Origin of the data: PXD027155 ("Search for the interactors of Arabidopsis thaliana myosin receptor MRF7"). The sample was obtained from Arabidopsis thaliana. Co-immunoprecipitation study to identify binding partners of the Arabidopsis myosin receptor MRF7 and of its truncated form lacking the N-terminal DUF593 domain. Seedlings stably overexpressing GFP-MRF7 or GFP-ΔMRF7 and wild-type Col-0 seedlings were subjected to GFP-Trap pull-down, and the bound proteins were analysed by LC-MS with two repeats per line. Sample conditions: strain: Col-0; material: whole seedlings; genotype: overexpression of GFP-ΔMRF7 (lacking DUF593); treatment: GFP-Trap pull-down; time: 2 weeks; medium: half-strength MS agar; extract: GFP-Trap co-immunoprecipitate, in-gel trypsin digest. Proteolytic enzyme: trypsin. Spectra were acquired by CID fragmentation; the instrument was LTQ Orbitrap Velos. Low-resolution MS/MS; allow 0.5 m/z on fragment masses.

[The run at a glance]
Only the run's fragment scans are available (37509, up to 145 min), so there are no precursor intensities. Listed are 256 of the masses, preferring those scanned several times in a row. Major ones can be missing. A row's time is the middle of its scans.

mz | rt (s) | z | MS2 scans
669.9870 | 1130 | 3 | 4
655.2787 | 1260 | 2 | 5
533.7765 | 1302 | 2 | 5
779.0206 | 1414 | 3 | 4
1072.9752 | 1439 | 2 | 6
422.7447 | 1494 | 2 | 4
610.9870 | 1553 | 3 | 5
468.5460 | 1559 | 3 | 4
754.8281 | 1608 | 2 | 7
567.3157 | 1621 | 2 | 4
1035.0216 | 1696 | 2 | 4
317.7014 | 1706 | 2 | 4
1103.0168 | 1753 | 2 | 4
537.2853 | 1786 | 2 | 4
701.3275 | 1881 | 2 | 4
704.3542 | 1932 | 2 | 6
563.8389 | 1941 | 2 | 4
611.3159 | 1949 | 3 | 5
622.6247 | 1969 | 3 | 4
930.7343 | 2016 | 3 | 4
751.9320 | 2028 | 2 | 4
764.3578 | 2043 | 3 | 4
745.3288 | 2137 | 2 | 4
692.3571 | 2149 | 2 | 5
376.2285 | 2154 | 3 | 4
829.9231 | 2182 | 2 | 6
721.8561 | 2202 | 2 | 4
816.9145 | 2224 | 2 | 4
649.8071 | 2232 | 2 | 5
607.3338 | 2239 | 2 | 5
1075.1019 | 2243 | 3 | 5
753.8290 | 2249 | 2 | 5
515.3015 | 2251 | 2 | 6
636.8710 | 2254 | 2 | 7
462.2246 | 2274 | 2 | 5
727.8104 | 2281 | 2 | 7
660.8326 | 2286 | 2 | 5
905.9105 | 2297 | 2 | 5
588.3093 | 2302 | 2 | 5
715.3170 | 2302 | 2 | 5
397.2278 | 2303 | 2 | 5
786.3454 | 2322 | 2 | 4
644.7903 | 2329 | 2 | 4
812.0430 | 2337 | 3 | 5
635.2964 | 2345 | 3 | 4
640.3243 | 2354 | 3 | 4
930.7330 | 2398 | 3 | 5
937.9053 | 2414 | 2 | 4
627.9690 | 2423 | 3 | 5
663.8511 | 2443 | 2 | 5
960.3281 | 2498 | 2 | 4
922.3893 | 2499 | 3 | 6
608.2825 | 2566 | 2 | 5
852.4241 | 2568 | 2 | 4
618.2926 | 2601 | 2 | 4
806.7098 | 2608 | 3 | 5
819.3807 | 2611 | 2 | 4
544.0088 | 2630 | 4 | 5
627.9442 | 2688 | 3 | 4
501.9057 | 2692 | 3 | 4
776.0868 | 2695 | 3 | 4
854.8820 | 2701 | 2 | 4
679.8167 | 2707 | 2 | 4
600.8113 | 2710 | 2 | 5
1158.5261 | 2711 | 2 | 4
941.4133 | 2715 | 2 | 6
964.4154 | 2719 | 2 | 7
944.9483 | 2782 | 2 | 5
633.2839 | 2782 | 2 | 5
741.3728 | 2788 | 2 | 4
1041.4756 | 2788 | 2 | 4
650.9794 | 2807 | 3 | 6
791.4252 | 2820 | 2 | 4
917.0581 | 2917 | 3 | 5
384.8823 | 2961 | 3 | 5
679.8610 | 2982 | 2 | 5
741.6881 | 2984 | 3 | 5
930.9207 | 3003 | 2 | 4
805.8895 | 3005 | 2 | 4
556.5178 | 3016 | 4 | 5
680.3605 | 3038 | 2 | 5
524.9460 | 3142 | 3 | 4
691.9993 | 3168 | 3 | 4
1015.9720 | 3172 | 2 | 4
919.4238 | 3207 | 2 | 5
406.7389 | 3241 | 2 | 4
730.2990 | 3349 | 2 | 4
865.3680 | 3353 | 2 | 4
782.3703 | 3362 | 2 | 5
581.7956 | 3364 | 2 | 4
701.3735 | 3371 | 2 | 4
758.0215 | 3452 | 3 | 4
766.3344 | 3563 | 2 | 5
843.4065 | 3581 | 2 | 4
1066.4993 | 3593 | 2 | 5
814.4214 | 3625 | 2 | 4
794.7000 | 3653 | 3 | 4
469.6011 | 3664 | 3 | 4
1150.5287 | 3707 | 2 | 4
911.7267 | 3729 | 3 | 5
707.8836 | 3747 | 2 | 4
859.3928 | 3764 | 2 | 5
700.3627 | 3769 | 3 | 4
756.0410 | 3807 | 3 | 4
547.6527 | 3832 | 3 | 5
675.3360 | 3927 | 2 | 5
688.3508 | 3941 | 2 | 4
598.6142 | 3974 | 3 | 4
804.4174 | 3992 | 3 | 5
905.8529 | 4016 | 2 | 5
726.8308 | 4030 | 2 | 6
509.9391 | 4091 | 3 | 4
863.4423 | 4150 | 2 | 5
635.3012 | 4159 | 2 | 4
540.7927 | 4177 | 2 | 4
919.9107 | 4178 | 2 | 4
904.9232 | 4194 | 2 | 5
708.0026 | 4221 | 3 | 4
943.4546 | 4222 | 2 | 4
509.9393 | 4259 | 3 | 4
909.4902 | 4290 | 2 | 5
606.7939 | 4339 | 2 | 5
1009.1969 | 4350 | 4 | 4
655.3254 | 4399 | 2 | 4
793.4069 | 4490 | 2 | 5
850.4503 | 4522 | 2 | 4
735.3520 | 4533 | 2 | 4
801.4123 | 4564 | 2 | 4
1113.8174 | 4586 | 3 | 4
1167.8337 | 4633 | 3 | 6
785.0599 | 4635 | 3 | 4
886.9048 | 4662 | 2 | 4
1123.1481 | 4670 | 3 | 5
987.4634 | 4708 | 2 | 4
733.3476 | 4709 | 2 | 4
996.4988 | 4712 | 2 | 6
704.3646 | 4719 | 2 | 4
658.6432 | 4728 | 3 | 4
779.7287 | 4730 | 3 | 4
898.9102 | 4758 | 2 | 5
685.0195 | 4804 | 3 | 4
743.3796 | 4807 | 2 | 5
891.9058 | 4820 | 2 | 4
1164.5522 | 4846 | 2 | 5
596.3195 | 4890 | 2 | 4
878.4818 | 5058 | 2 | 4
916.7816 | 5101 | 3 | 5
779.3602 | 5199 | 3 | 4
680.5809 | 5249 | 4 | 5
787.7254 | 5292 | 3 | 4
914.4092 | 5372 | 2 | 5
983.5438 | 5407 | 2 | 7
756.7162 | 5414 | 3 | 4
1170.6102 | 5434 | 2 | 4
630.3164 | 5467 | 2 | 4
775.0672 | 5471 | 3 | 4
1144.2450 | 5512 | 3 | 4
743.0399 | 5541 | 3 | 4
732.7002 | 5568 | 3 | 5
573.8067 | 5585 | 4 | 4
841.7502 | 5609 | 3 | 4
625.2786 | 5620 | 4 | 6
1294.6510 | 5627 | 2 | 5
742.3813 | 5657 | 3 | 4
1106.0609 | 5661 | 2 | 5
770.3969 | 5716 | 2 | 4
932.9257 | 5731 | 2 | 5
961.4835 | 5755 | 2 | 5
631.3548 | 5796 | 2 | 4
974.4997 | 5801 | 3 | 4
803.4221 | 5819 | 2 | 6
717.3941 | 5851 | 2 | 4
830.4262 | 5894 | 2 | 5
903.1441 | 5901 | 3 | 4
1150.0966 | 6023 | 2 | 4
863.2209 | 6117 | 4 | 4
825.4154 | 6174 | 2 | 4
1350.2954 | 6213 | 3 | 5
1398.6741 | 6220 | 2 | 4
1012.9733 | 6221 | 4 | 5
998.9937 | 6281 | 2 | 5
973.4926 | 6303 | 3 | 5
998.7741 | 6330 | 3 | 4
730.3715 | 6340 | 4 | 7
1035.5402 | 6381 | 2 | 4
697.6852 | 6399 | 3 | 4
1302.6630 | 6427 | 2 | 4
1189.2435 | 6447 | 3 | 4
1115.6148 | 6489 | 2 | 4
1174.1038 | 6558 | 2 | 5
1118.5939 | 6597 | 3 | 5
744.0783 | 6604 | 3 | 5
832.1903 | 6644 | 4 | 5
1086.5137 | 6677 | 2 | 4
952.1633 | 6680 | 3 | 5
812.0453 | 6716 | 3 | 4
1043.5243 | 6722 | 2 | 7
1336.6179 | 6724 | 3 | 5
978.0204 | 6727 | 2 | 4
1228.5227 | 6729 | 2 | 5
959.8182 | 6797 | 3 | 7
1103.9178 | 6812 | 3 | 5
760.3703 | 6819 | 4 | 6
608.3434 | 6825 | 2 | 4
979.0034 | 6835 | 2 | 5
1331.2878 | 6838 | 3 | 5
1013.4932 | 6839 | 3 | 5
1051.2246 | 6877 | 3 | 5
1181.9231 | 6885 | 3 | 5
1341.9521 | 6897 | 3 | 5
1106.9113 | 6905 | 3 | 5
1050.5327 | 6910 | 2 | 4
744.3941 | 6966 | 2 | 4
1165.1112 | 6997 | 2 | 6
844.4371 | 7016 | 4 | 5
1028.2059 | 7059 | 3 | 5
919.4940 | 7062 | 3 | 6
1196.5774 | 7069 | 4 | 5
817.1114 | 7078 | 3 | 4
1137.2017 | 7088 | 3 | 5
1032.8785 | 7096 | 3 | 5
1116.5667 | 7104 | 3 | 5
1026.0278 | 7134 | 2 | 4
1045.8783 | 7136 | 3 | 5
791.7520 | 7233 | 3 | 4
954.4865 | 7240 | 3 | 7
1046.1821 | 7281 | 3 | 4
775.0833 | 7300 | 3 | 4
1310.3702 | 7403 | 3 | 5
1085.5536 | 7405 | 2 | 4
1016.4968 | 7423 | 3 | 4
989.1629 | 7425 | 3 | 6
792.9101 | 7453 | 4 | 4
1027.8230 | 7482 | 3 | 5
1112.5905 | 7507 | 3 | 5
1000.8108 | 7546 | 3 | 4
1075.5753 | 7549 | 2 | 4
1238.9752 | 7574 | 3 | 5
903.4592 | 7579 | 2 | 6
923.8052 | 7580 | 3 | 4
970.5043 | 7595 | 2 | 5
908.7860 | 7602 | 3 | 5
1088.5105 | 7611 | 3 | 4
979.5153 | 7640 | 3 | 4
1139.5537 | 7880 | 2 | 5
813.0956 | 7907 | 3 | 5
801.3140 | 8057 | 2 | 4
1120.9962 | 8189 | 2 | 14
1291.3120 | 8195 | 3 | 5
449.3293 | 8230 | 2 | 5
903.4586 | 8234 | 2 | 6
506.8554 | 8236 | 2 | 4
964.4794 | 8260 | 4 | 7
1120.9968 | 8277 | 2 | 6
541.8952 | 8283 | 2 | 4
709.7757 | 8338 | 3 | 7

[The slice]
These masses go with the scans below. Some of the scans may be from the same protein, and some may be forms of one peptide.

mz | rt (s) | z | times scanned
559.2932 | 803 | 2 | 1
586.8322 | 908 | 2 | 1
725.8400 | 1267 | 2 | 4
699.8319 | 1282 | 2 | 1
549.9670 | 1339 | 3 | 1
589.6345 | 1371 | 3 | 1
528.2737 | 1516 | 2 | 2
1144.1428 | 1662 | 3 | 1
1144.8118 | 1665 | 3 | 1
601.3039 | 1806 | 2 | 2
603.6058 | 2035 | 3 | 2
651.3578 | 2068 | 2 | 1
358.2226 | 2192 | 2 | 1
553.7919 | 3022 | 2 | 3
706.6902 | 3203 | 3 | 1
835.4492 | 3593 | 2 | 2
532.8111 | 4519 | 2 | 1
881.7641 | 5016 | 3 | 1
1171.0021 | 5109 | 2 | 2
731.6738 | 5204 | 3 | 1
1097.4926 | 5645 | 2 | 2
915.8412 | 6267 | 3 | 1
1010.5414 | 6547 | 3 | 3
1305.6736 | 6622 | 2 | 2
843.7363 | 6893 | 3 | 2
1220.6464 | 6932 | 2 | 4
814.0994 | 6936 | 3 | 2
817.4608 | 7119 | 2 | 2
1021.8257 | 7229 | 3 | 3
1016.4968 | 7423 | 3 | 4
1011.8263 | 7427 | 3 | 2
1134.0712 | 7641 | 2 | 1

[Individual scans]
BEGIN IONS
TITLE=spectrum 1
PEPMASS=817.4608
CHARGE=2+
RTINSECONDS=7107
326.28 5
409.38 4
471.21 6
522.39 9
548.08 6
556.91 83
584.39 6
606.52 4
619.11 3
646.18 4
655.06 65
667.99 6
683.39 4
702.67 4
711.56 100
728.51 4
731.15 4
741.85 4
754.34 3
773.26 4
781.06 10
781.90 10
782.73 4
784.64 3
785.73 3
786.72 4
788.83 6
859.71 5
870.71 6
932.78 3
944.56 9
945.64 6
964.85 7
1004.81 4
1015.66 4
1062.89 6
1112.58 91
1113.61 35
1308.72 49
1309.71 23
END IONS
Interpreted peaks:
mz,ion
471.21,y5
584.39,y6 +I
683.39,y7 +V
944.56,y9 +FN
1015.66,y10 +A
1112.58,y11 +P
556.91,y11^2
606.52,y12^2 +V
1308.72,y13 +P
655.06,y13^2
711.56,y14^2 +L
326.28,b3 +IVL
522.39,b5 +PV
945.64,y9 iso1
1113.61,y11 iso1
1309.71,y13 iso1
Best hit: IVLPVPAFNVINGGSH - firm
Protein: Bifunctional enolase 2/transcriptional activator (ENO2, P25696)

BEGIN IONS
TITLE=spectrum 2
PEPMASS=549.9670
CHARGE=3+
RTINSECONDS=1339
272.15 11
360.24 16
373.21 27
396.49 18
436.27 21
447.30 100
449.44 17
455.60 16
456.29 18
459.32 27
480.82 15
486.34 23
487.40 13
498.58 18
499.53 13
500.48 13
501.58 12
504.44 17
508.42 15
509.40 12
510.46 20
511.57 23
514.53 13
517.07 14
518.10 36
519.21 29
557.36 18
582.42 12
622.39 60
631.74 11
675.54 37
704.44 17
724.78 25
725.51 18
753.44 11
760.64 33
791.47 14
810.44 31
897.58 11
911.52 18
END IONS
Interpreted peaks:
mz,ion
373.21,y3 +PTR
486.34,y4 +I
557.36,y5 +A
791.47,y7 +PH
396.49,y7^2
518.10,y9^2 +EN
631.74,y11^2 +VE
675.54,y12^2 +S
724.78,y13^2 +V
760.64,y14^2 +A
Best hit: KAVSVEENPHAIPTR - firm
Protein: Thiocyanate methyltransferase 1 (HOL1, Q0WP12)

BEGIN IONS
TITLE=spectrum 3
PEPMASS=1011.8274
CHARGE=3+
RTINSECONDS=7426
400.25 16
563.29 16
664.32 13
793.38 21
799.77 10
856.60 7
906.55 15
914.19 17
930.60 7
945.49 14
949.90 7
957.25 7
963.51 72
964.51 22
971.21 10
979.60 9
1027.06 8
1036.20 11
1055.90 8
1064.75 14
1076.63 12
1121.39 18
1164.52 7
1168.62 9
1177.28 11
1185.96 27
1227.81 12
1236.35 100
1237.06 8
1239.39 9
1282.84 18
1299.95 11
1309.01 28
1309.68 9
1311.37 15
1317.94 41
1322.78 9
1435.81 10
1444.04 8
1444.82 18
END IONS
Interpreted peaks:
mz,ion
400.25,y4
563.29,y5 +Y
664.32,y6 +T
793.38,y7 +E
906.55,y8 +L
963.51,y9 +G
1076.63,y10 +L
1322.78,y12 +DM
1435.81,y13 +I
971.21,y17^2
1311.37,y23^2
799.77,b14^2
856.60,b15^2 +I
914.19,b16^2 +D
979.60,b17^2 +M
1036.20,b18^2 +L
1064.75,b19^2 +G
1121.39,b20^2 +L
1185.96,b21^2 +E
1236.35,b22^2 +T
1317.94,b23^2 +Y
1444.04,b26^2 +PGV
945.49,y9-H2O
1027.06,b18-H2O^2
964.51,y9 iso1
Best hit: NNAIVC(+57.02)NIGHFDNEIDMLGLETYPGVK - firm
Protein: Adenosylhomocysteinase 1 (SAHH1, O23255) (or a close relative)

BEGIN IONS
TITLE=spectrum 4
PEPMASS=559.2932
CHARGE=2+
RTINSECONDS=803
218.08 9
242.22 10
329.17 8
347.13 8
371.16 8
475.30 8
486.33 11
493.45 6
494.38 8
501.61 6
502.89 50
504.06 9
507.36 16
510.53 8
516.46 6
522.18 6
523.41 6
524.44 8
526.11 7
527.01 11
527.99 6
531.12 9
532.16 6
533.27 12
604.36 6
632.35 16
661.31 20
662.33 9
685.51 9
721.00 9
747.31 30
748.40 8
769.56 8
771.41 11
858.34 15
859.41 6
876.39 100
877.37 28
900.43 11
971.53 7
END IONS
Interpreted peaks:
mz,ion
218.08,y2 +AK
347.13,y3 +E
533.27,y5 +AD
632.35,y6 +V
747.31,y7 +D
876.39,y8 +E
502.89,y9^2 +K
242.22,b2 +LK
371.16,b3 +E
486.33,b4 +D
771.41,b7 +VAD
900.43,b8 +E
971.53,b9 +A
329.17,y3-H2O
858.34,y8-H2O
748.40,y7 iso1
877.37,y8 iso1
Best hit: LKEDVADEAK - firm
Protein: Stress-response A/B barrel domain-containing protein UP3 (UP3, Q9SIP1)

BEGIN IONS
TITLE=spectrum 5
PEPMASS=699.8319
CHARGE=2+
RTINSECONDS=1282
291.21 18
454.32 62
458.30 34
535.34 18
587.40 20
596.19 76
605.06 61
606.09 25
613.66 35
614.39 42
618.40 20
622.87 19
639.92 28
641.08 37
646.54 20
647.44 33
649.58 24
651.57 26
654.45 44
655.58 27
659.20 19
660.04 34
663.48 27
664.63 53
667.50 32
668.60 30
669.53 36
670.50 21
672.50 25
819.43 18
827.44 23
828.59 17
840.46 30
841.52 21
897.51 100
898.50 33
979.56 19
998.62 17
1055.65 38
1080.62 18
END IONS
Interpreted peaks:
mz,ion
291.21,y3 +GSK
454.32,y4 +Y
654.45,y6 +SI
840.46,y8 +GE
897.51,y9 +G
998.62,y10 +T
1055.65,y11 +G
649.58,y14^2 +AGN
1080.62,a12
898.50,y9 iso1
Best hit: TAGNGTGGESIYGSK - firm
Protein: Peptidyl-prolyl cis-trans isomerase CYP18-3 (CYP18-3, P34790) (or a close relative)

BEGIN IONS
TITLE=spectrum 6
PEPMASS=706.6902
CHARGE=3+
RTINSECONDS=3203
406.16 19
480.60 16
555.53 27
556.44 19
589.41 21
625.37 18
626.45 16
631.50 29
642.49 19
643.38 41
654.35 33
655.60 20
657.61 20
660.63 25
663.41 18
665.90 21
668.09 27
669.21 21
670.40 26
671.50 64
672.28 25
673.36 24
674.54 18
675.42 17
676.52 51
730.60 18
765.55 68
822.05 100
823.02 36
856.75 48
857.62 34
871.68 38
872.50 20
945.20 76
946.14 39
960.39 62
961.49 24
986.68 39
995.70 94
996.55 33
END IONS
Interpreted peaks:
mz,ion
406.16,y3 +VC(+57.02)K
960.39,y8
765.55,y13^2
822.05,y14^2 +I
871.68,y15^2 +V
945.20,y16^2 +F
995.70,y17^2 +T
589.41,b5
856.75,b15^2
986.68,b17^2 +VC(+57.02)
642.49,b6-H2O
961.49,y8 iso1
Best hit: KTFVIASNC(+57.02)HPQTIDVC(+57.02)K - firm
Protein: Glycine dehydrogenase (decarboxylating) 1, mitochondrial (GLDP1, Q94B78) (or a close relative)

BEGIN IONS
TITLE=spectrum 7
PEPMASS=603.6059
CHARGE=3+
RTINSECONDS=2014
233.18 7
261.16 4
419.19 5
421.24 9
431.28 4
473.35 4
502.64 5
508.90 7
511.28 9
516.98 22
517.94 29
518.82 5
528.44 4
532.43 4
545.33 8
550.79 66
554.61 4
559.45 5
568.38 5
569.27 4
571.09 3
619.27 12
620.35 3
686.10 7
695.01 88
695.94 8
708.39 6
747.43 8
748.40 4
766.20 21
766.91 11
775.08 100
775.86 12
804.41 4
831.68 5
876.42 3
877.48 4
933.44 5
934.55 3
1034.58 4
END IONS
Interpreted peaks:
mz,ion
431.28,y4
545.33,y5 +N
708.39,y6 +Y
559.45,y10^2
695.01,y12^2 +PC(+71.04)
775.08,y13^2 +C(+57.02)
516.98,y13^3
831.68,y14^2 +L
261.16,b2 +FL
421.24,b3 +C(+57.02)
233.18,a2
511.28,y13-H2O^3 or y13-NH3^3
766.20,y13-H2O^2 or y13-NH3^2
Best hit: FLC(+57.02)PC(+71.04)HGSQYNAQGR - good
Protein: Cytochrome b6-f complex iron-sulfur subunit, chloroplastic (petC, Q9ZR03)

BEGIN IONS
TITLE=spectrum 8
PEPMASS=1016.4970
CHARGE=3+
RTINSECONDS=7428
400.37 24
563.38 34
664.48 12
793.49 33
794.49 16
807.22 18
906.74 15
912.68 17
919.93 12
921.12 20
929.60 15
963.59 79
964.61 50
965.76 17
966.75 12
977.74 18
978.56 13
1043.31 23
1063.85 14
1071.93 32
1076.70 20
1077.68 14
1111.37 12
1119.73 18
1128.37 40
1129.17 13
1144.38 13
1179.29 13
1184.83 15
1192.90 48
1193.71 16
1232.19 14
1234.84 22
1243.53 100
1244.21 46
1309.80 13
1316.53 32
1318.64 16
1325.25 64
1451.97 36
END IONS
Interpreted peaks:
mz,ion
400.37,y4
563.38,y5 +Y
664.48,y6 +T
793.49,y7 +E
906.74,y8 +L
963.59,y9 +G
1076.70,y10 +L
807.22,b14^2
921.12,b16^2 +ID
1043.31,b18^2 +ML
1071.93,b19^2 +G
1128.37,b20^2 +L
1192.90,b21^2 +E
1243.53,b22^2 +T
977.74,b17-H2O^2
794.49,y7 iso1
964.61,y9 iso1
1077.68,y10 iso1
Best hit: NNAIVC(+71.04)NIGHFDNEIDMLGLETYPGVK - speculative
Protein: Adenosylhomocysteinase 1 (SAHH1, O23255) (or a close relative), if the peptide is right

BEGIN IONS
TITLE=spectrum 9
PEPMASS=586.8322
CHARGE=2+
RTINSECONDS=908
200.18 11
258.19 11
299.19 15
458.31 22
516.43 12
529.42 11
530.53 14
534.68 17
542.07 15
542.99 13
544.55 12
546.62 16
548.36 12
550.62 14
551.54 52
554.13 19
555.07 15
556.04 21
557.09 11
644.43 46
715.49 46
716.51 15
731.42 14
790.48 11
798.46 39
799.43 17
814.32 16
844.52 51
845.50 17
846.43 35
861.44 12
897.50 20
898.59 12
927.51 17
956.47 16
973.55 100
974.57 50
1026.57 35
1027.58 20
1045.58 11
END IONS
Interpreted peaks:
mz,ion
644.43,y6
715.49,y7 +A
844.52,y8 +E
973.55,y9 +E
551.54,y10^2 +K
200.18,b2 +AK
529.42,b5 +EEA
814.32,b8 +GEV
927.51,b9 +I
1026.57,b10 +V
458.31,b4 or y4
716.51,y7 iso1
845.50,y8 iso1
974.57,y9 iso1
1027.58,b10 iso1
Best hit: AKEEAGEVIVK - firm
Protein: UDP-glycosyltransferase 74B1 (UGT74B1, O48676)

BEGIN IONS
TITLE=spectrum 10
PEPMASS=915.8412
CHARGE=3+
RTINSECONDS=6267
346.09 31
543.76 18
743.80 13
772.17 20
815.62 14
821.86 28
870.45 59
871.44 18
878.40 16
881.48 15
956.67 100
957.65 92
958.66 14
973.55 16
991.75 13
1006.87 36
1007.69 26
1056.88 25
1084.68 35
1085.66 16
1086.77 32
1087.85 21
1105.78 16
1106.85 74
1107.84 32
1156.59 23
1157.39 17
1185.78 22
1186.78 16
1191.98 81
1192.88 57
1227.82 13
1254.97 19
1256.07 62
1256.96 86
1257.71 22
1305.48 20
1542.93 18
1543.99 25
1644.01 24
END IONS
Interpreted peaks:
mz,ion
956.67,y10
1084.68,y11 +K
1254.97,y13 +GL
743.80,y15^2 +C(+57.02)A
1542.93,y16 +G
772.17,y16^2
821.86,y17^2 +V
878.40,y18^2 +I
1006.87,y21^2 +VTG
1106.85,y23^2 +TV
1156.59,y24^2 +V
1191.98,y25^2 +A
1256.07,y26^2 +E
870.45,y27^3 +P
991.75,b10
815.62,b8-H2O
973.55,b10-H2O
1086.77,b11-H2O
1185.78,b12-H2O
1644.01,b17-H2O
1085.66,y11 iso1
1087.85,b11-H2O iso1
1186.78,b12-H2O iso1
Best hit: HPEAVTVVTGIVGC(+57.02)AGLKPTVAAIEAGK - good
Protein: 1-deoxy-D-xylulose 5-phosphate reductoisomerase, chloroplastic (DXR, Q9XFS9)

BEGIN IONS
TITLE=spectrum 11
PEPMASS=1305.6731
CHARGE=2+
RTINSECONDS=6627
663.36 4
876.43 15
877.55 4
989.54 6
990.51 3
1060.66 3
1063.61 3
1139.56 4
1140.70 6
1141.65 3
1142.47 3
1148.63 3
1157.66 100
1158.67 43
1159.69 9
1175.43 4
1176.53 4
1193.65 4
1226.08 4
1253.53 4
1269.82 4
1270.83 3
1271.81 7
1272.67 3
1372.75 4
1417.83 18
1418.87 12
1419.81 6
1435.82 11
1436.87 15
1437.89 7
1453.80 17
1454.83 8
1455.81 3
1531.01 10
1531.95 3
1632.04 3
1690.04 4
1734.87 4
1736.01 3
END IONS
Interpreted peaks:
mz,ion
876.43,y8
989.54,y9 +I
1060.66,y10 +A
1157.66,y11 +P
1417.83,y13 +LF
1531.01,y14 +L
1632.04,y15 +T
1193.65,b10
1453.80,b12 +LF
1734.87,b15 +PAI
1139.56,y11-H2O
1140.70,y11-NH3
1063.61,b9-NH3
1176.53,b10-NH3
1435.82,b12-H2O
1436.87,b12-NH3
877.55,y8 iso1
990.51,y9 iso1
1141.65,y11-NH3 iso1
1158.67,y11 iso1
1418.87,y13 iso1
1437.89,b12-NH3 iso1
1454.83,b12 iso1
1531.95,y14 iso1
1736.01,b15 iso1
Best hit: LYQM(+15.99)QQNGTLLFPAINVNDSVTK - good
Protein: Adenosylhomocysteinase 1 (SAHH1, O23255)

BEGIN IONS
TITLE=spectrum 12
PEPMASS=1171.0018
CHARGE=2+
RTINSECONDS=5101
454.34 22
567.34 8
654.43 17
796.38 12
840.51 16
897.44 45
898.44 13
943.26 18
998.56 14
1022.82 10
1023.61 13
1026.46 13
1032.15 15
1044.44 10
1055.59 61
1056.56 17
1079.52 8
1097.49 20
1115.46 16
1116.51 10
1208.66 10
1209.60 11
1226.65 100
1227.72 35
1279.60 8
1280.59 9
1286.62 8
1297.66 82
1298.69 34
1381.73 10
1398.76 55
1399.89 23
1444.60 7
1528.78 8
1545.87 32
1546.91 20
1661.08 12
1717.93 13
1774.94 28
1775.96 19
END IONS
Relative to scan 5, this peptide measures about 942.34 Da heavier. Recurring here: that scan's y4, y6, y8, y9, y10 and y11.
Interpreted peaks:
mz,ion
454.34,y4
654.43,y6 +SI
840.51,y8 +GE
897.44,y9 +G
998.56,y10 +T
1055.59,y11 +G
1226.65,y13 +GN
1297.66,y14 +A
1398.76,y15 +T
1545.87,y16 +F
1717.93,y18 +GD
1774.94,y19 +G
1032.15,y21^2 +C(+57.02)Q
796.38,b7
1044.44,b9 +FT
1115.46,b10 +A
1286.62,b12 +GN
1444.60,b14 +GT
1208.66,y13-H2O
1209.60,y13-NH3
1279.60,y14-H2O
1280.59,y14-NH3
1381.73,y15-NH3
1528.78,y16-NH3
1026.46,b9-H2O
1097.49,b10-H2O
567.34,b4 or y5
943.26,y20-H2O^2 or b8
898.44,y9 iso1
1056.56,y11 iso1
1116.51,b10 iso1
1227.72,y13 iso1
1298.69,y14 iso1
1399.89,y15 iso1
1546.91,y16 iso1
1775.96,y19 iso1
Best hit: FMC(+57.02)QGGDFTAGNGTGGESIYGSK - firm
Protein: Peptidyl-prolyl cis-trans isomerase CYP18-3 (CYP18-3, P34790) (or a close relative)

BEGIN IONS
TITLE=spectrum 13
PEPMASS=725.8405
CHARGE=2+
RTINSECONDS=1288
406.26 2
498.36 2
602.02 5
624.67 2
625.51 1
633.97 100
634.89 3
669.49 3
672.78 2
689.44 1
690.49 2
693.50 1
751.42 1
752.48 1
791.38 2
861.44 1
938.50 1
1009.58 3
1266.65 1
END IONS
Interpreted peaks:
mz,ion
406.26,y4
1009.58,y10
633.97,y12^2 +PC(+57.02)
669.49,y13^2 +A
Best hit: LAPC(+57.02)AM(+15.99)AAQDTSAK - good
Protein: AT5G05960 protein (At5g05960, Q9FI90)

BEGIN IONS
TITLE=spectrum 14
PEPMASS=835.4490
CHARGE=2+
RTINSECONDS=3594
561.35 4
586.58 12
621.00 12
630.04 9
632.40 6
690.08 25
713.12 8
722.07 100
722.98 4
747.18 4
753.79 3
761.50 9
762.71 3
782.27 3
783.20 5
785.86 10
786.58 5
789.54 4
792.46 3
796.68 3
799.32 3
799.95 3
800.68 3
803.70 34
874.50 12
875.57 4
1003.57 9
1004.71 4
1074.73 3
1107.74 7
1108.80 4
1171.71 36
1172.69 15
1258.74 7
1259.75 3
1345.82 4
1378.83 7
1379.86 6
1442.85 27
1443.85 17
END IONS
Interpreted peaks:
mz,ion
561.35,y5
632.40,y6 +A
761.50,y7 +E
874.50,y8 +L
1003.57,y9 +E
1074.73,y10 +A
1171.71,y11 +P
586.58,y11^2
1258.74,y12 +S
630.04,y12^2
1345.82,y13 +S
1442.85,y14 +P
722.07,y14^2
785.86,y15^2 +K
621.00,y12-H2O^2
875.57,y8 iso1
1004.71,y9 iso1
1172.69,y11 iso1
1259.75,y12 iso1
1443.85,y14 iso1
Best hit: VKPSSPAELEALM(+15.99)GPK - fair; alternatively VKPSSPAELESLMGPK - speculative
Protein: Glycine cleavage system H protein 3, mitochondrial (GDH3, Q9LQL0), if the peptide is right

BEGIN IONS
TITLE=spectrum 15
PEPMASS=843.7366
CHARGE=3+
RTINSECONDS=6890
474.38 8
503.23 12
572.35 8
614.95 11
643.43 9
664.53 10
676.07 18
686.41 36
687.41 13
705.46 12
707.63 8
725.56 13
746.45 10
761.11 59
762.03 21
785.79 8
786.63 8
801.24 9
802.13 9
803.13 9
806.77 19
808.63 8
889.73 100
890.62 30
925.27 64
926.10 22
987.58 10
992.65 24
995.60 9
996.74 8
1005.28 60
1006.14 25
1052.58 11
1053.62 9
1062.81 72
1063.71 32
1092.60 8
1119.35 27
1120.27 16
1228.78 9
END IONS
Interpreted peaks:
mz,ion
474.38,y3 +WLR
686.41,y5 +PD
801.24,y6 +D
995.60,y8 +HG
1052.58,y9 +G
676.07,y12^2 +NAL
725.56,y13^2 +V
761.11,y14^2 +A
889.73,y17^2 +SGI
925.27,y18^2 +A
1005.28,y19^2 +C(+57.02)
1062.81,y20^2 +D
1119.35,y21^2 +L
746.45,y21^3
572.35,y4-NH3
808.63,y15-H2O^2
503.23,b4-H2O
687.41,y5 iso1
1053.62,y9 iso1
Best hit: EYLDC(+57.02)ASGIAVNALGHGDPDWLR - firm
Protein: Acetylornithine aminotransferase, chloroplastic/mitochondrial (WIN1, Q9M8M7)

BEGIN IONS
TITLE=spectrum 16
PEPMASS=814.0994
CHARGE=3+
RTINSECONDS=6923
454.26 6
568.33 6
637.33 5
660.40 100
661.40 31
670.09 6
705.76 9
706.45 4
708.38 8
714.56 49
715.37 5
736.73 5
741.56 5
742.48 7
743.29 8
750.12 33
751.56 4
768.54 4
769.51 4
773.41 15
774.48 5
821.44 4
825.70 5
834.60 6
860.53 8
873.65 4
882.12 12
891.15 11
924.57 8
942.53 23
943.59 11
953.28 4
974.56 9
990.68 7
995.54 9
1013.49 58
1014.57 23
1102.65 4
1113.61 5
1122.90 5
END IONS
Interpreted peaks:
mz,ion
660.40,y6
773.41,y7 +I
860.53,y8 +S
974.56,y9 +N
1102.65,y10 +Q
714.56,y13^2 +PEV
750.12,y14^2 +A
742.48,b7
942.53,b9 +SL
1013.49,b10 +A
670.09,b13^2 +PEV
834.60,b16^2 +QNS
891.15,b17^2 +I
1113.61,y21-H2O^2
924.57,b9-H2O
995.54,b10-H2O
882.12,b17-H2O^2
661.40,y6 iso1
774.48,y7 iso1
943.59,b9 iso1
1014.57,b10 iso1
Best hit: PVPFTAESLAPEVQNSIPSSLTR - good
Protein: Glycine dehydrogenase (decarboxylating) 1, mitochondrial (GLDP1, Q94B78)

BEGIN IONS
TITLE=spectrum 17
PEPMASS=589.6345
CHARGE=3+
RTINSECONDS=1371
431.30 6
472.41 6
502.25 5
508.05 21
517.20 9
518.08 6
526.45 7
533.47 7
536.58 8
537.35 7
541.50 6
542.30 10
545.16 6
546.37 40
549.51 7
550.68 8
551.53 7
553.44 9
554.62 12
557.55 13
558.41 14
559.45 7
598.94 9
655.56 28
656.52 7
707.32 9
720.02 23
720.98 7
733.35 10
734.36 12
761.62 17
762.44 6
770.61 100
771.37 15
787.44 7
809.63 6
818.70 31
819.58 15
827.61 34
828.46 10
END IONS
Interpreted peaks:
mz,ion
533.47,y4
733.35,y6 +EA
517.20,y9^2 +GDK
598.94,y10^2 +Y
655.56,y11^2 +L
720.02,y12^2 +E
770.61,y13^2 +T
827.61,y14^2 +N
734.36,b6
Best hit: LNTELYGDKEAEKEK - firm
Protein: Rubisco accumulation factor 1.2, chloroplastic (RAF1.2, Q9SR19)

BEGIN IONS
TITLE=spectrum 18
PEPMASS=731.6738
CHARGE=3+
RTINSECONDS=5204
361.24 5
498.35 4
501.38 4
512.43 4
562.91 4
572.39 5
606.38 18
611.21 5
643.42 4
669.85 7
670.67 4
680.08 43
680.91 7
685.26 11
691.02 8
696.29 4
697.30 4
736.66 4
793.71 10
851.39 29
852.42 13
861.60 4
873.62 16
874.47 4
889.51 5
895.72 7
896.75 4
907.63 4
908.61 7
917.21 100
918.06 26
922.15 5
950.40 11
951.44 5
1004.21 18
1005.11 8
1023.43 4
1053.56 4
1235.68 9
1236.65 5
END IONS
Interpreted peaks:
mz,ion
501.38,y5
572.39,y6 +A
643.42,y7 +A
895.72,y9 +DH
1023.43,y10 +Q
512.43,y10^2
562.91,y11^2 +T
606.38,y12^2 +S
680.08,y13^2 +F
736.66,y14^2 +I
793.71,y15^2 +N
917.21,y17^2 +SC(+57.02)
1004.21,y18^2 +C(+71.04)
361.24,b2 +WC(+71.04)
873.62,y16^2 or b15-H2O^2
896.75,y9 iso1
Best hit: WC(+71.04)SC(+57.02)NIFSTQDHAAAAIAR - good
Protein: Adenosylhomocysteinase 1 (SAHH1, O23255) (or a close relative)

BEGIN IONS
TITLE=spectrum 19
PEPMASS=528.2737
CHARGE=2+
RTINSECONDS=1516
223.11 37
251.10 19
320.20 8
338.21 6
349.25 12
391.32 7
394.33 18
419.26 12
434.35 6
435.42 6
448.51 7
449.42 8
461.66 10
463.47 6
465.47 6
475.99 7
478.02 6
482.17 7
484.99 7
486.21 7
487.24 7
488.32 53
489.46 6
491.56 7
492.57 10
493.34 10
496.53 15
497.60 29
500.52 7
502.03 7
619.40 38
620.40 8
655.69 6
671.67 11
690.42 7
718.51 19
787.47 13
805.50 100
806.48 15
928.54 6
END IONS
Interpreted peaks:
mz,ion
349.25,y3 +TTK
619.40,y6 +NGV
718.51,y7 +V
805.50,y8 +S
484.99,y9^2 +Y
251.10,b2 +SY
338.21,b3 +S
487.24,y5-H2O
488.32,y5-NH3
787.47,y8-H2O
394.33,y8-H2O^2
320.20,b3-H2O
419.26,b4-H2O
690.42,b7-NH3
223.11,a2
489.46,y5-NH3 iso1
620.40,y6 iso1
806.48,y8 iso1
Best hit: SYSVNGVTTK - firm
Protein: Glycerophosphodiester phosphodiesterase GDPDL1 (GDPDL1, Q7Y208)

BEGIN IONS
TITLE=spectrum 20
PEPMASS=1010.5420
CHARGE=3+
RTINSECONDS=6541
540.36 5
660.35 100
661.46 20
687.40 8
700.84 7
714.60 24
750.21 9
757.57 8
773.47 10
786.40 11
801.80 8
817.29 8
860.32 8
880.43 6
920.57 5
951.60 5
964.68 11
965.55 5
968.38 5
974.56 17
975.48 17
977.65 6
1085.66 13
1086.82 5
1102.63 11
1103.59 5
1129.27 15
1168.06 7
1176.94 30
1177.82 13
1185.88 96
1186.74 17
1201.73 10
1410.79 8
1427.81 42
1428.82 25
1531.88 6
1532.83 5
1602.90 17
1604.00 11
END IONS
Against scan 16, this peptide measures about 589.33 Da heavier. Recurring here: that scan's y6, y7, y9, y10, y13^2 and y14^2. Shifted by that mass, divided by the ion's charge: that scan's b9 to 1531.88 (b15 here), b10 to 1602.90 (b16 here), b13^2 to 964.68 (b19^2 here), b16^2 to 1129.27 (b22^2 here), b17^2 to 1185.88 (b23^2 here).
Interpreted peaks:
mz,ion
660.35,y6
773.47,y7 +I
974.56,y9 +NS
1102.63,y10 +Q
1201.73,y11 +V
1427.81,y13 +PE
714.60,y13^2
750.21,y14^2 +A
977.65,y28^3
687.40,b7
786.40,b8 +V
1531.88,b15
1602.90,b16 +A
801.80,b16^2
964.68,b19^2 +PEV
1129.27,b22^2 +QNS
1185.88,b23^2 +I
1410.79,y13-NH3
700.84,b14-H2O^2
757.57,b15-H2O^2
1085.66,b21^2 or y10-NH3
1176.94,b23-H2O^2 or b23-NH3^2
661.46,y6 iso1
1103.59,y10 iso1
1428.82,y13 iso1
1532.83,b15 iso1
1604.00,b16 iso1
Best hit: VFASGKPVPFTAESLAPEVQNSIPSSLTR - good
Protein: Glycine dehydrogenase (decarboxylating) 1, mitochondrial (GLDP1, Q94B78)

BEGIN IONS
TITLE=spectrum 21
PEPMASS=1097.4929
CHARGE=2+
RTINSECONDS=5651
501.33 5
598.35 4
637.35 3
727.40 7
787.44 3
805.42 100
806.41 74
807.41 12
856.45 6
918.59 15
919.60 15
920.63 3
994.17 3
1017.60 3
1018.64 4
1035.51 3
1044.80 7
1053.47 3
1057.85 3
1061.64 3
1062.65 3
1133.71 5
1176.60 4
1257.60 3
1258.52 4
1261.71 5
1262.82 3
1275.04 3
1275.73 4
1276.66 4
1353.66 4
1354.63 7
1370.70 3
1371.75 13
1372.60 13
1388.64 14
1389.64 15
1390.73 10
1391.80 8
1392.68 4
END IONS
Interpreted peaks:
mz,ion
637.35,y5
805.42,y7 +PA
918.59,y8 +I
1017.60,y9 +V
1261.71,y11 +ED
1390.73,y12 +E
1061.64,b10
1176.60,b11 +D
1275.73,b12 +V
1388.64,b13 +I
787.44,y7-H2O
1257.60,b12-H2O
1258.52,b12-NH3
1370.70,b13-H2O
1371.75,b13-NH3
1262.82,y11 iso1
1276.66,b12 iso1
1372.60,b13-NH3 iso1
1391.80,y12 iso1
Best hit: VNSSDNSVEEDVIPAGFEER via the M+1 peak - speculative; alternatively VNSSDN(+0.98)SVEEDVIPAGFEER - speculative; alternatively VN(+0.98)SSDNSVEEDVIPAGFEER - speculative
Protein: Flavonol 7-O-rhamnosyltransferase (UGT89C1, Q9LNE6), if the peptide is right

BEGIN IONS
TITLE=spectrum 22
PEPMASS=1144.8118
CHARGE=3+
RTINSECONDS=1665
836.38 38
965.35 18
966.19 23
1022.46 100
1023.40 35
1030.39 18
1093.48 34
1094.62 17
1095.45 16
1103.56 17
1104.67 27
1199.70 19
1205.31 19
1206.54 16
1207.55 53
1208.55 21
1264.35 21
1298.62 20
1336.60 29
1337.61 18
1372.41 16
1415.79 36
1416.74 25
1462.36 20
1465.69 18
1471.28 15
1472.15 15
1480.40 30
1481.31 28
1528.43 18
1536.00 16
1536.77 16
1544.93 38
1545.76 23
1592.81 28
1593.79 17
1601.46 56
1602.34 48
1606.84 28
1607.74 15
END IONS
Interpreted peaks:
mz,ion
836.38,y7
965.35,y8 +E
1022.46,y9 +G
1093.48,y10 +A
1207.55,y11 +N
1336.60,y12 +E
1465.69,y13 +E
1415.79,y26^2
1544.93,y28^2 +EE
1601.46,y29^2 +L
1606.84,b14
1298.62,b24^2
1471.28,b27^2 +SEE
1528.43,b28^2 +N
1592.81,y29-H2O^2
1023.40,y9 iso1
1094.62,y10 iso1
1208.55,y11 iso1
1337.61,y12 iso1
1607.74,b14 iso1
Best hit: TQLEESSEENKSEDSN(+0.98)GTEENAGESEENTEK via the M+1 peak - tentative; alternatively TQLEESSEENKSEDSNGTEENAGESEENTEK via the M+2 peak - speculative; alternatively TQLEESSEEN(+0.98)KSEDSNGTEENAGESEENTEK via the M+1 peak - speculative
Protein: Probable methyltransferase PMT24 (At1g29470, Q6NPR7)

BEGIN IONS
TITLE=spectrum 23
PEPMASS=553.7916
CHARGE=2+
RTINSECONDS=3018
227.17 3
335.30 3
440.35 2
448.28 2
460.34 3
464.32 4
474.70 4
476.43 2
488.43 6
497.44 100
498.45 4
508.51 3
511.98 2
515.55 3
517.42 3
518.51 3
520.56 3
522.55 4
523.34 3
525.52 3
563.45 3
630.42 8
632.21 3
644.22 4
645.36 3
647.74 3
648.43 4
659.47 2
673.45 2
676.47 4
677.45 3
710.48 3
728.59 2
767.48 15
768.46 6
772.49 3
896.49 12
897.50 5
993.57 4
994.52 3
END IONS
Interpreted peaks:
mz,ion
335.30,y3 +STK
464.32,y4 +E
563.45,y5 +V
710.48,y6 +F
767.48,y7 +G
896.49,y8 +E
993.57,y9 +P
497.44,y9^2
772.49,b7
768.46,y7 iso1
897.50,y8 iso1
994.52,y9 iso1
Best hit: LPEGFVESTK - firm
Protein: UDP-glycosyltransferase 74B1 (UGT74B1, O48676)

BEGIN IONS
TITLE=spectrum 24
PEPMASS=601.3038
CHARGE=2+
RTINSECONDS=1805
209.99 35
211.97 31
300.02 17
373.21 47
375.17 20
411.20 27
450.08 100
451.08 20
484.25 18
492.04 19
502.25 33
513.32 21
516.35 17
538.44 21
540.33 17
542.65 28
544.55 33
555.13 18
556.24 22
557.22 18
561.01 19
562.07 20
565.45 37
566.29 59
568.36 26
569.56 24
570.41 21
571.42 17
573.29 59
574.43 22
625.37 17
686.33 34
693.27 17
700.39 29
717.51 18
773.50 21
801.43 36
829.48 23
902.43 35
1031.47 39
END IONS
Interpreted peaks:
mz,ion
373.21,y3 +PEK
502.25,y4 +E
573.29,y5 +A
686.33,y6 +L
801.43,y7 +D
902.43,y8 +T
1031.47,y9 +E
300.02,b3 +VAE
700.39,b7
829.48,b8 +E
484.25,y4-H2O
556.24,y5-NH3
516.35,y9^2 or b5
574.43,y5 iso1
Best hit: VAETDLAEPEK - firm
Protein: Obg-like ATPase 1 (ENGD-2, F4I3J0)

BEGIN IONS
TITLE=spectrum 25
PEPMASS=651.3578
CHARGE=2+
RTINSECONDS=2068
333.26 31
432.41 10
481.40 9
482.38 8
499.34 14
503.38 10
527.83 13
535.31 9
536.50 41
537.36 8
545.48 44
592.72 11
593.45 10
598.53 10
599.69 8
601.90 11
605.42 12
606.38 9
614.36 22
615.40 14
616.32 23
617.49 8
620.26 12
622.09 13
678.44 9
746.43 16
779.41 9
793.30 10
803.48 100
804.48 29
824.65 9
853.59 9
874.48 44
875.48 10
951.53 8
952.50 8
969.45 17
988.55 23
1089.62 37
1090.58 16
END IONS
Interpreted peaks:
mz,ion
333.26,y3 +SVK
432.41,y4 +V
503.38,y5 +A
746.43,y7 +DQ
803.48,y8 +G
874.48,y9 +A
988.55,y10 +N
1089.62,y11 +T
545.48,y11^2
601.90,y12^2 +L
499.34,b5
969.45,b10
614.36,y6-NH3
536.50,y11-H2O^2
481.40,b5-H2O
951.53,b10-H2O
804.48,y8 iso1
875.48,y9 iso1
1090.58,y11 iso1
Best hit: VLTNAGDQAVSVK - firm
Protein: Acetylornithine aminotransferase, chloroplastic/mitochondrial (WIN1, Q9M8M7)

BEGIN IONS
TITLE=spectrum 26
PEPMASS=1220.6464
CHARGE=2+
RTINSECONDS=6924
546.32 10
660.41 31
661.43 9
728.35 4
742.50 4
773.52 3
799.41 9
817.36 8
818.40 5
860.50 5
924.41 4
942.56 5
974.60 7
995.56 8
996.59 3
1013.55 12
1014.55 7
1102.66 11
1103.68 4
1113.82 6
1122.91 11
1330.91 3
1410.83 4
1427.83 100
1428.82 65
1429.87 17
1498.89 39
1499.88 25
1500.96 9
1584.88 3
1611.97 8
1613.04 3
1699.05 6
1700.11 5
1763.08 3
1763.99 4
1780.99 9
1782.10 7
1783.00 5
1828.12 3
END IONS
The same neutral mass as scan 16, at another charge and at about the same time. Recurring here: scan 16's b7, b9, b10, y6, y7, y8, y9 and y10.
Interpreted peaks:
mz,ion
660.41,y6
773.52,y7 +I
860.50,y8 +S
974.60,y9 +N
1102.66,y10 +Q
1330.91,y12 +EV
1427.83,y13 +P
1498.89,y14 +A
1611.97,y15 +L
1699.05,y16 +S
1828.12,y17 +E
1122.91,y21^2
742.50,b7
942.56,b9 +SL
1013.55,b10 +A
1780.99,b17
546.32,y5-NH3
1410.83,y13-NH3
1113.82,y21-H2O^2
924.41,b9-H2O
995.56,b10-H2O
1763.08,b17-H2O
1763.99,b17-NH3
661.43,y6 iso1
1014.55,b10 iso1
1103.68,y10 iso1
1428.82,y13 iso1
1499.88,y14 iso1
1613.04,y15 iso1
1700.11,y16 iso1
1782.10,b17 iso1
Best hit: PVPFTAESLAPEVQNSIPSSLTR - firm
Protein: Glycine dehydrogenase (decarboxylating) 1, mitochondrial (GLDP1, Q94B78)

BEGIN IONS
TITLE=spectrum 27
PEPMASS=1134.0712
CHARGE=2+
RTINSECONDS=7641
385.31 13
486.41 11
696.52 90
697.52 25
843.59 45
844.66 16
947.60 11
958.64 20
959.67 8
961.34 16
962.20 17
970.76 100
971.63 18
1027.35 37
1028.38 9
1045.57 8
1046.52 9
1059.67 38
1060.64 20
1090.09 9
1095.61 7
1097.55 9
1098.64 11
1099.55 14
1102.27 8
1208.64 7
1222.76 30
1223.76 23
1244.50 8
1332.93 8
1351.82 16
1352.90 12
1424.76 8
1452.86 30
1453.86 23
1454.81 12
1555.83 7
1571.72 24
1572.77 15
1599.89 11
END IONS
Interpreted peaks:
mz,ion
385.31,y3 +PIR
486.41,y4 +T
696.52,y6 +PI
843.59,y7 +F
958.64,y8 +D
1059.67,y9 +T
1222.76,y10 +Y
1351.82,y11 +E
1452.86,y12 +T
1599.89,y13 +F
970.76,y16^2 +PEN
1027.35,y17^2 +I
1045.57,b9
1208.64,b10 +Y
1424.76,b12 +TD
1571.72,b13 +F
697.52,y6 iso1
844.66,y7 iso1
959.67,y8 iso1
1060.64,y9 iso1
1223.76,y10 iso1
1352.90,y11 iso1
1453.86,y12 iso1
1572.77,b13 iso1
Best hit: VDIPENFTEYTDFPITPIR - firm
Protein: hypothetical protein (AT9943_LOCUS14584, A0A7G2F0P1)

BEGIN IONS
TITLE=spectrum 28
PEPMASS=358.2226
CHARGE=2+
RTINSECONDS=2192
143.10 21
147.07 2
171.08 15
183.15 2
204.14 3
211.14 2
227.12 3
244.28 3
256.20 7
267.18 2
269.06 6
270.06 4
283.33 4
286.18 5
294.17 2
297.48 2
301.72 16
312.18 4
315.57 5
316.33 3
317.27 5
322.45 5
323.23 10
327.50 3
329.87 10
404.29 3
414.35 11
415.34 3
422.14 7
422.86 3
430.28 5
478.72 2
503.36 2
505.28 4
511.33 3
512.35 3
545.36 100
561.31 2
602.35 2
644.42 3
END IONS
Interpreted peaks:
mz,ion
147.07,y1 +K
204.14,y2 +G
317.27,y3 +L
430.28,y4 +L
545.36,y5 +D
644.42,y6 +V
171.08,b2 +AV
286.18,b3 +D
512.35,b5 +LL
143.10,a2
Best hit: AVDLLGK - firm
Protein: ATP synthase protein YMF19 (YMF19, P93303) (or a close relative)

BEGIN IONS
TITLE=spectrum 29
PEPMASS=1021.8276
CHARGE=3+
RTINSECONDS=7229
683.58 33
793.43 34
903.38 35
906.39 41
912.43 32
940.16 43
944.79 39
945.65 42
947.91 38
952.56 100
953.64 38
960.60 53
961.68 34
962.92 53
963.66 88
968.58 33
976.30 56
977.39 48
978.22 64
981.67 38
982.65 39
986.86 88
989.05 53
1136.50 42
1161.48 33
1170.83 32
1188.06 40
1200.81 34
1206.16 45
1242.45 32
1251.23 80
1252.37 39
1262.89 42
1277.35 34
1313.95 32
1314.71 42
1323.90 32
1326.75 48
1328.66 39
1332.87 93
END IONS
Interpreted peaks:
mz,ion
793.43,y7
906.39,y8 +L
963.66,y9 +G
1136.50,b20^2
1200.81,b21^2 +E
1251.23,b22^2 +T
1332.87,b23^2 +Y
Best hit: NNAIVC(+71.04)NIGHFDNEIDM(+15.99)LGLETYPGVK - speculative
Protein: Adenosylhomocysteinase 1 (SAHH1, O23255) (or a close relative), if the peptide is right

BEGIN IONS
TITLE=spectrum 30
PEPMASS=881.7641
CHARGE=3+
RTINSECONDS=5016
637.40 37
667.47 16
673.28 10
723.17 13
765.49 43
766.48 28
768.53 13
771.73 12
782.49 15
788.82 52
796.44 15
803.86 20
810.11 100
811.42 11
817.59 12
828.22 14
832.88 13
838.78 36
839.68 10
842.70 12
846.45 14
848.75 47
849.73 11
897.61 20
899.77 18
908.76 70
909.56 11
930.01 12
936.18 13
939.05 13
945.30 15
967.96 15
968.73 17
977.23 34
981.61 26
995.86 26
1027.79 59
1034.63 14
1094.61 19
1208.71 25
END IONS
Interpreted peaks:
mz,ion
667.47,y5
796.44,y6 +E
897.61,y7 +T
1034.63,y8 +H
908.76,y14^2
977.23,y15^2 +H
1027.79,y16^2 +T
810.11,y19^3 +PYL
838.78,y20^3 +S
673.28,b6-H2O or y10^2
Best hit: ESPYLTHPIFNM(+15.99)YHTEHELLR - good
Protein: Glycine dehydrogenase (decarboxylating) 1, mitochondrial (GLDP1, Q94B78) (or a close relative)

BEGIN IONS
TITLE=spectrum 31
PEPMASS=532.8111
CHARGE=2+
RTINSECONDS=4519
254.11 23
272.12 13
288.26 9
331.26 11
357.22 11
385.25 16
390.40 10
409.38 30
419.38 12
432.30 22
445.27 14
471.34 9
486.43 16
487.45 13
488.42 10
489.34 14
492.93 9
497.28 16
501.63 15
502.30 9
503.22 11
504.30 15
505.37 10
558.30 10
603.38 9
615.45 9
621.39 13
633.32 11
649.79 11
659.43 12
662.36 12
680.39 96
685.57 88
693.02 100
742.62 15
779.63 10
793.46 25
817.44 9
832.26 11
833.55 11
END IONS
Interpreted peaks:
mz,ion
331.26,y3 +VGR
432.30,y4 +T
680.39,y6 +FT
793.46,y7 +I
272.12,b3 +GTI
385.25,b4 +I
633.32,b6 +FT
833.55,b8 +TV
662.36,y6-H2O
254.11,b3-H2O
615.45,b6-H2O
357.22,a4
504.30,y9^2 or a5
Best hit: GTIIFTTVGR - firm
Protein: hypothetical protein (AT9943_LOCUS14584, A0A7G2F0P1)

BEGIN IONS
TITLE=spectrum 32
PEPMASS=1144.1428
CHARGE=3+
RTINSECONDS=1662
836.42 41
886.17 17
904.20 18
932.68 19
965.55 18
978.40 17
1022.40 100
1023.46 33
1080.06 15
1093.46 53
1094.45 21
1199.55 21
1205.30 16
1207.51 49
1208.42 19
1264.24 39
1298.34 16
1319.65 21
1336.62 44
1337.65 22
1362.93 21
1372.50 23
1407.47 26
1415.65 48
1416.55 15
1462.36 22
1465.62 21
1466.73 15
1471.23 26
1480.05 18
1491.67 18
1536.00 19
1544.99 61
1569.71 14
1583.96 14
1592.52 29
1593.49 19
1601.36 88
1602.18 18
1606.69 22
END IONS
Interpreted peaks:
mz,ion
836.42,y7
965.55,y8 +E
1022.40,y9 +G
1093.46,y10 +A
1207.51,y11 +N
1336.62,y12 +E
1465.62,y13 +E
1199.55,y22^2
1264.24,y23^2 +E
886.17,y24^3 +E
1372.50,y25^2 +S
1415.65,y26^2 +S
1480.05,y27^2 +E
1544.99,y28^2 +E
1601.36,y29^2 +L
1491.67,b13
1606.69,b14 +D
1205.30,b22^2
1298.34,b24^2 +GE
1023.46,y9 iso1
1094.45,y10 iso1
1208.42,y11 iso1
1337.65,y12 iso1
1466.73,y13 iso1
Best hit: TQLEESSEENKSEDSNGTEENAGESEENTEK - firm
Protein: Probable methyltransferase PMT24 (At1g29470, Q6NPR7)

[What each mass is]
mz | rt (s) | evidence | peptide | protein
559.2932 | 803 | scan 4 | LKEDVADEAK | UP3
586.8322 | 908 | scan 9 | AKEEAGEVIVK | UGT74B1
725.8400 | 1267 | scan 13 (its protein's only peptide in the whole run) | LAPC(+57.02)AM(+15.99)AAQDTSAK | AT5G05960 protein (Q9FI90) (rests on one peptide)
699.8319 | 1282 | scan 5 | TAGNGTGGESIYGSK | CYP18-3 (or a close relative)
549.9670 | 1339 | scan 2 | KAVSVEENPHAIPTR | HOL1
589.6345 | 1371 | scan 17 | LNTELYGDKEAEKEK | RAF1.2
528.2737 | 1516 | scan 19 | SYSVNGVTTK | GDPDL1
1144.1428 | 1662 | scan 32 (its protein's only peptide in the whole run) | TQLEESSEENKSEDSNGTEENAGESEENTEK | At1g29470 (rests on one peptide)
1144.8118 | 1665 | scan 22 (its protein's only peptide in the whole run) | TQLEESSEENKSEDSN(+0.98)GTEENAGESEENTEK via the M+1 peak (uncertain) | At1g29470 (rests on one peptide)
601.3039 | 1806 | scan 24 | VAETDLAEPEK | ENGD-2
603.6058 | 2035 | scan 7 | FLC(+57.02)PC(+71.04)HGSQYNAQGR | petC
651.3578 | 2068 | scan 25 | VLTNAGDQAVSVK | WIN1
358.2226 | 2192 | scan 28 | AVDLLGK | YMF19 (or a close relative)
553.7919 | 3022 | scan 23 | LPEGFVESTK | UGT74B1
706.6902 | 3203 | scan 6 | KTFVIASNC(+57.02)HPQTIDVC(+57.02)K | GLDP1 (or a close relative)
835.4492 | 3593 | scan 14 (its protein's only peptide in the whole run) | VKPSSPAELEALM(+15.99)GPK (uncertain) | GDH3, if the peptide is right (rests on one peptide)
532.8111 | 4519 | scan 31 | GTIIFTTVGR | hypothetical protein (A0A7G2F0P1)
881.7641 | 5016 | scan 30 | ESPYLTHPIFNM(+15.99)YHTEHELLR | GLDP1 (or a close relative)
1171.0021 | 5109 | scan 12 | FMC(+57.02)QGGDFTAGNGTGGESIYGSK | CYP18-3 (or a close relative)
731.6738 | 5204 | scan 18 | WC(+71.04)SC(+57.02)NIFSTQDHAAAAIAR | SAHH1 (or a close relative)
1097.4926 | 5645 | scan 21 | VNSSDNSVEEDVIPAGFEER via the M+1 peak (only a guess) | UGT89C1, if the peptide is right
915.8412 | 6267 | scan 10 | HPEAVTVVTGIVGC(+57.02)AGLKPTVAAIEAGK | DXR
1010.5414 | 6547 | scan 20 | VFASGKPVPFTAESLAPEVQNSIPSSLTR | GLDP1
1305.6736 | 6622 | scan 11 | LYQM(+15.99)QQNGTLLFPAINVNDSVTK | SAHH1
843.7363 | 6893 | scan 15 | EYLDC(+57.02)ASGIAVNALGHGDPDWLR | WIN1
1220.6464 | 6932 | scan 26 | PVPFTAESLAPEVQNSIPSSLTR | GLDP1
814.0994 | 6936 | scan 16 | PVPFTAESLAPEVQNSIPSSLTR | GLDP1
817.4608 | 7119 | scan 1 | IVLPVPAFNVINGGSH | ENO2
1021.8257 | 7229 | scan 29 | NNAIVC(+71.04)NIGHFDNEIDM(+15.99)LGLETYPGVK (only a guess) | SAHH1 (or a close relative), if the peptide is right
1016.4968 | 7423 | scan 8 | NNAIVC(+71.04)NIGHFDNEIDMLGLETYPGVK (only a guess) | SAHH1 (or a close relative), if the peptide is right
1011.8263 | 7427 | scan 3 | NNAIVC(+57.02)NIGHFDNEIDMLGLETYPGVK | SAHH1 (or a close relative)
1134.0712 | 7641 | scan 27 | VDIPENFTEYTDFPITPIR | hypothetical protein (A0A7G2F0P1)

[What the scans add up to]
- Scans 3, 11 and 18: 3 peptides of Adenosylhomocysteinase 1 (SAHH1, O23255). These scans cover residues 83-101, 213-235 and 341-367 of its 485 residues. 2 of the peptides could also come from a close relative. Scans 8 and 29 may belong here too.
- Scans 5 and 12: 2 peptides of Peptidyl-prolyl cis-trans isomerase CYP18-3 (CYP18-3, P34790). These scans cover residues 67-89 of its 172 residues. Each could also come from a close relative.
- Scans 6, 16, 20, 26 and 30: 4 peptides of Glycine dehydrogenase (decarboxylating) 1, mitochondrial (GLDP1, Q94B78). These scans cover residues 237-254 and 507-556 of its 1037 residues. 2 of the peptides could also come from a close relative.
- Scans 9 and 23: 2 peptides of UDP-glycosyltransferase 74B1 (UGT74B1, O48676). These scans cover residues 319-328 and 396-406 of its 460 residues.
- Scans 15 and 25: 2 peptides of Acetylornithine aminotransferase, chloroplastic/mitochondrial (WIN1, Q9M8M7). These scans cover residues 42-54 and 95-117 of its 457 residues.
- Scans 27 and 31: 2 peptides of hypothetical protein (AT9943_LOCUS14584, A0A7G2F0P1). These scans cover residues 6-15 and 219-237 of its 1947 residues.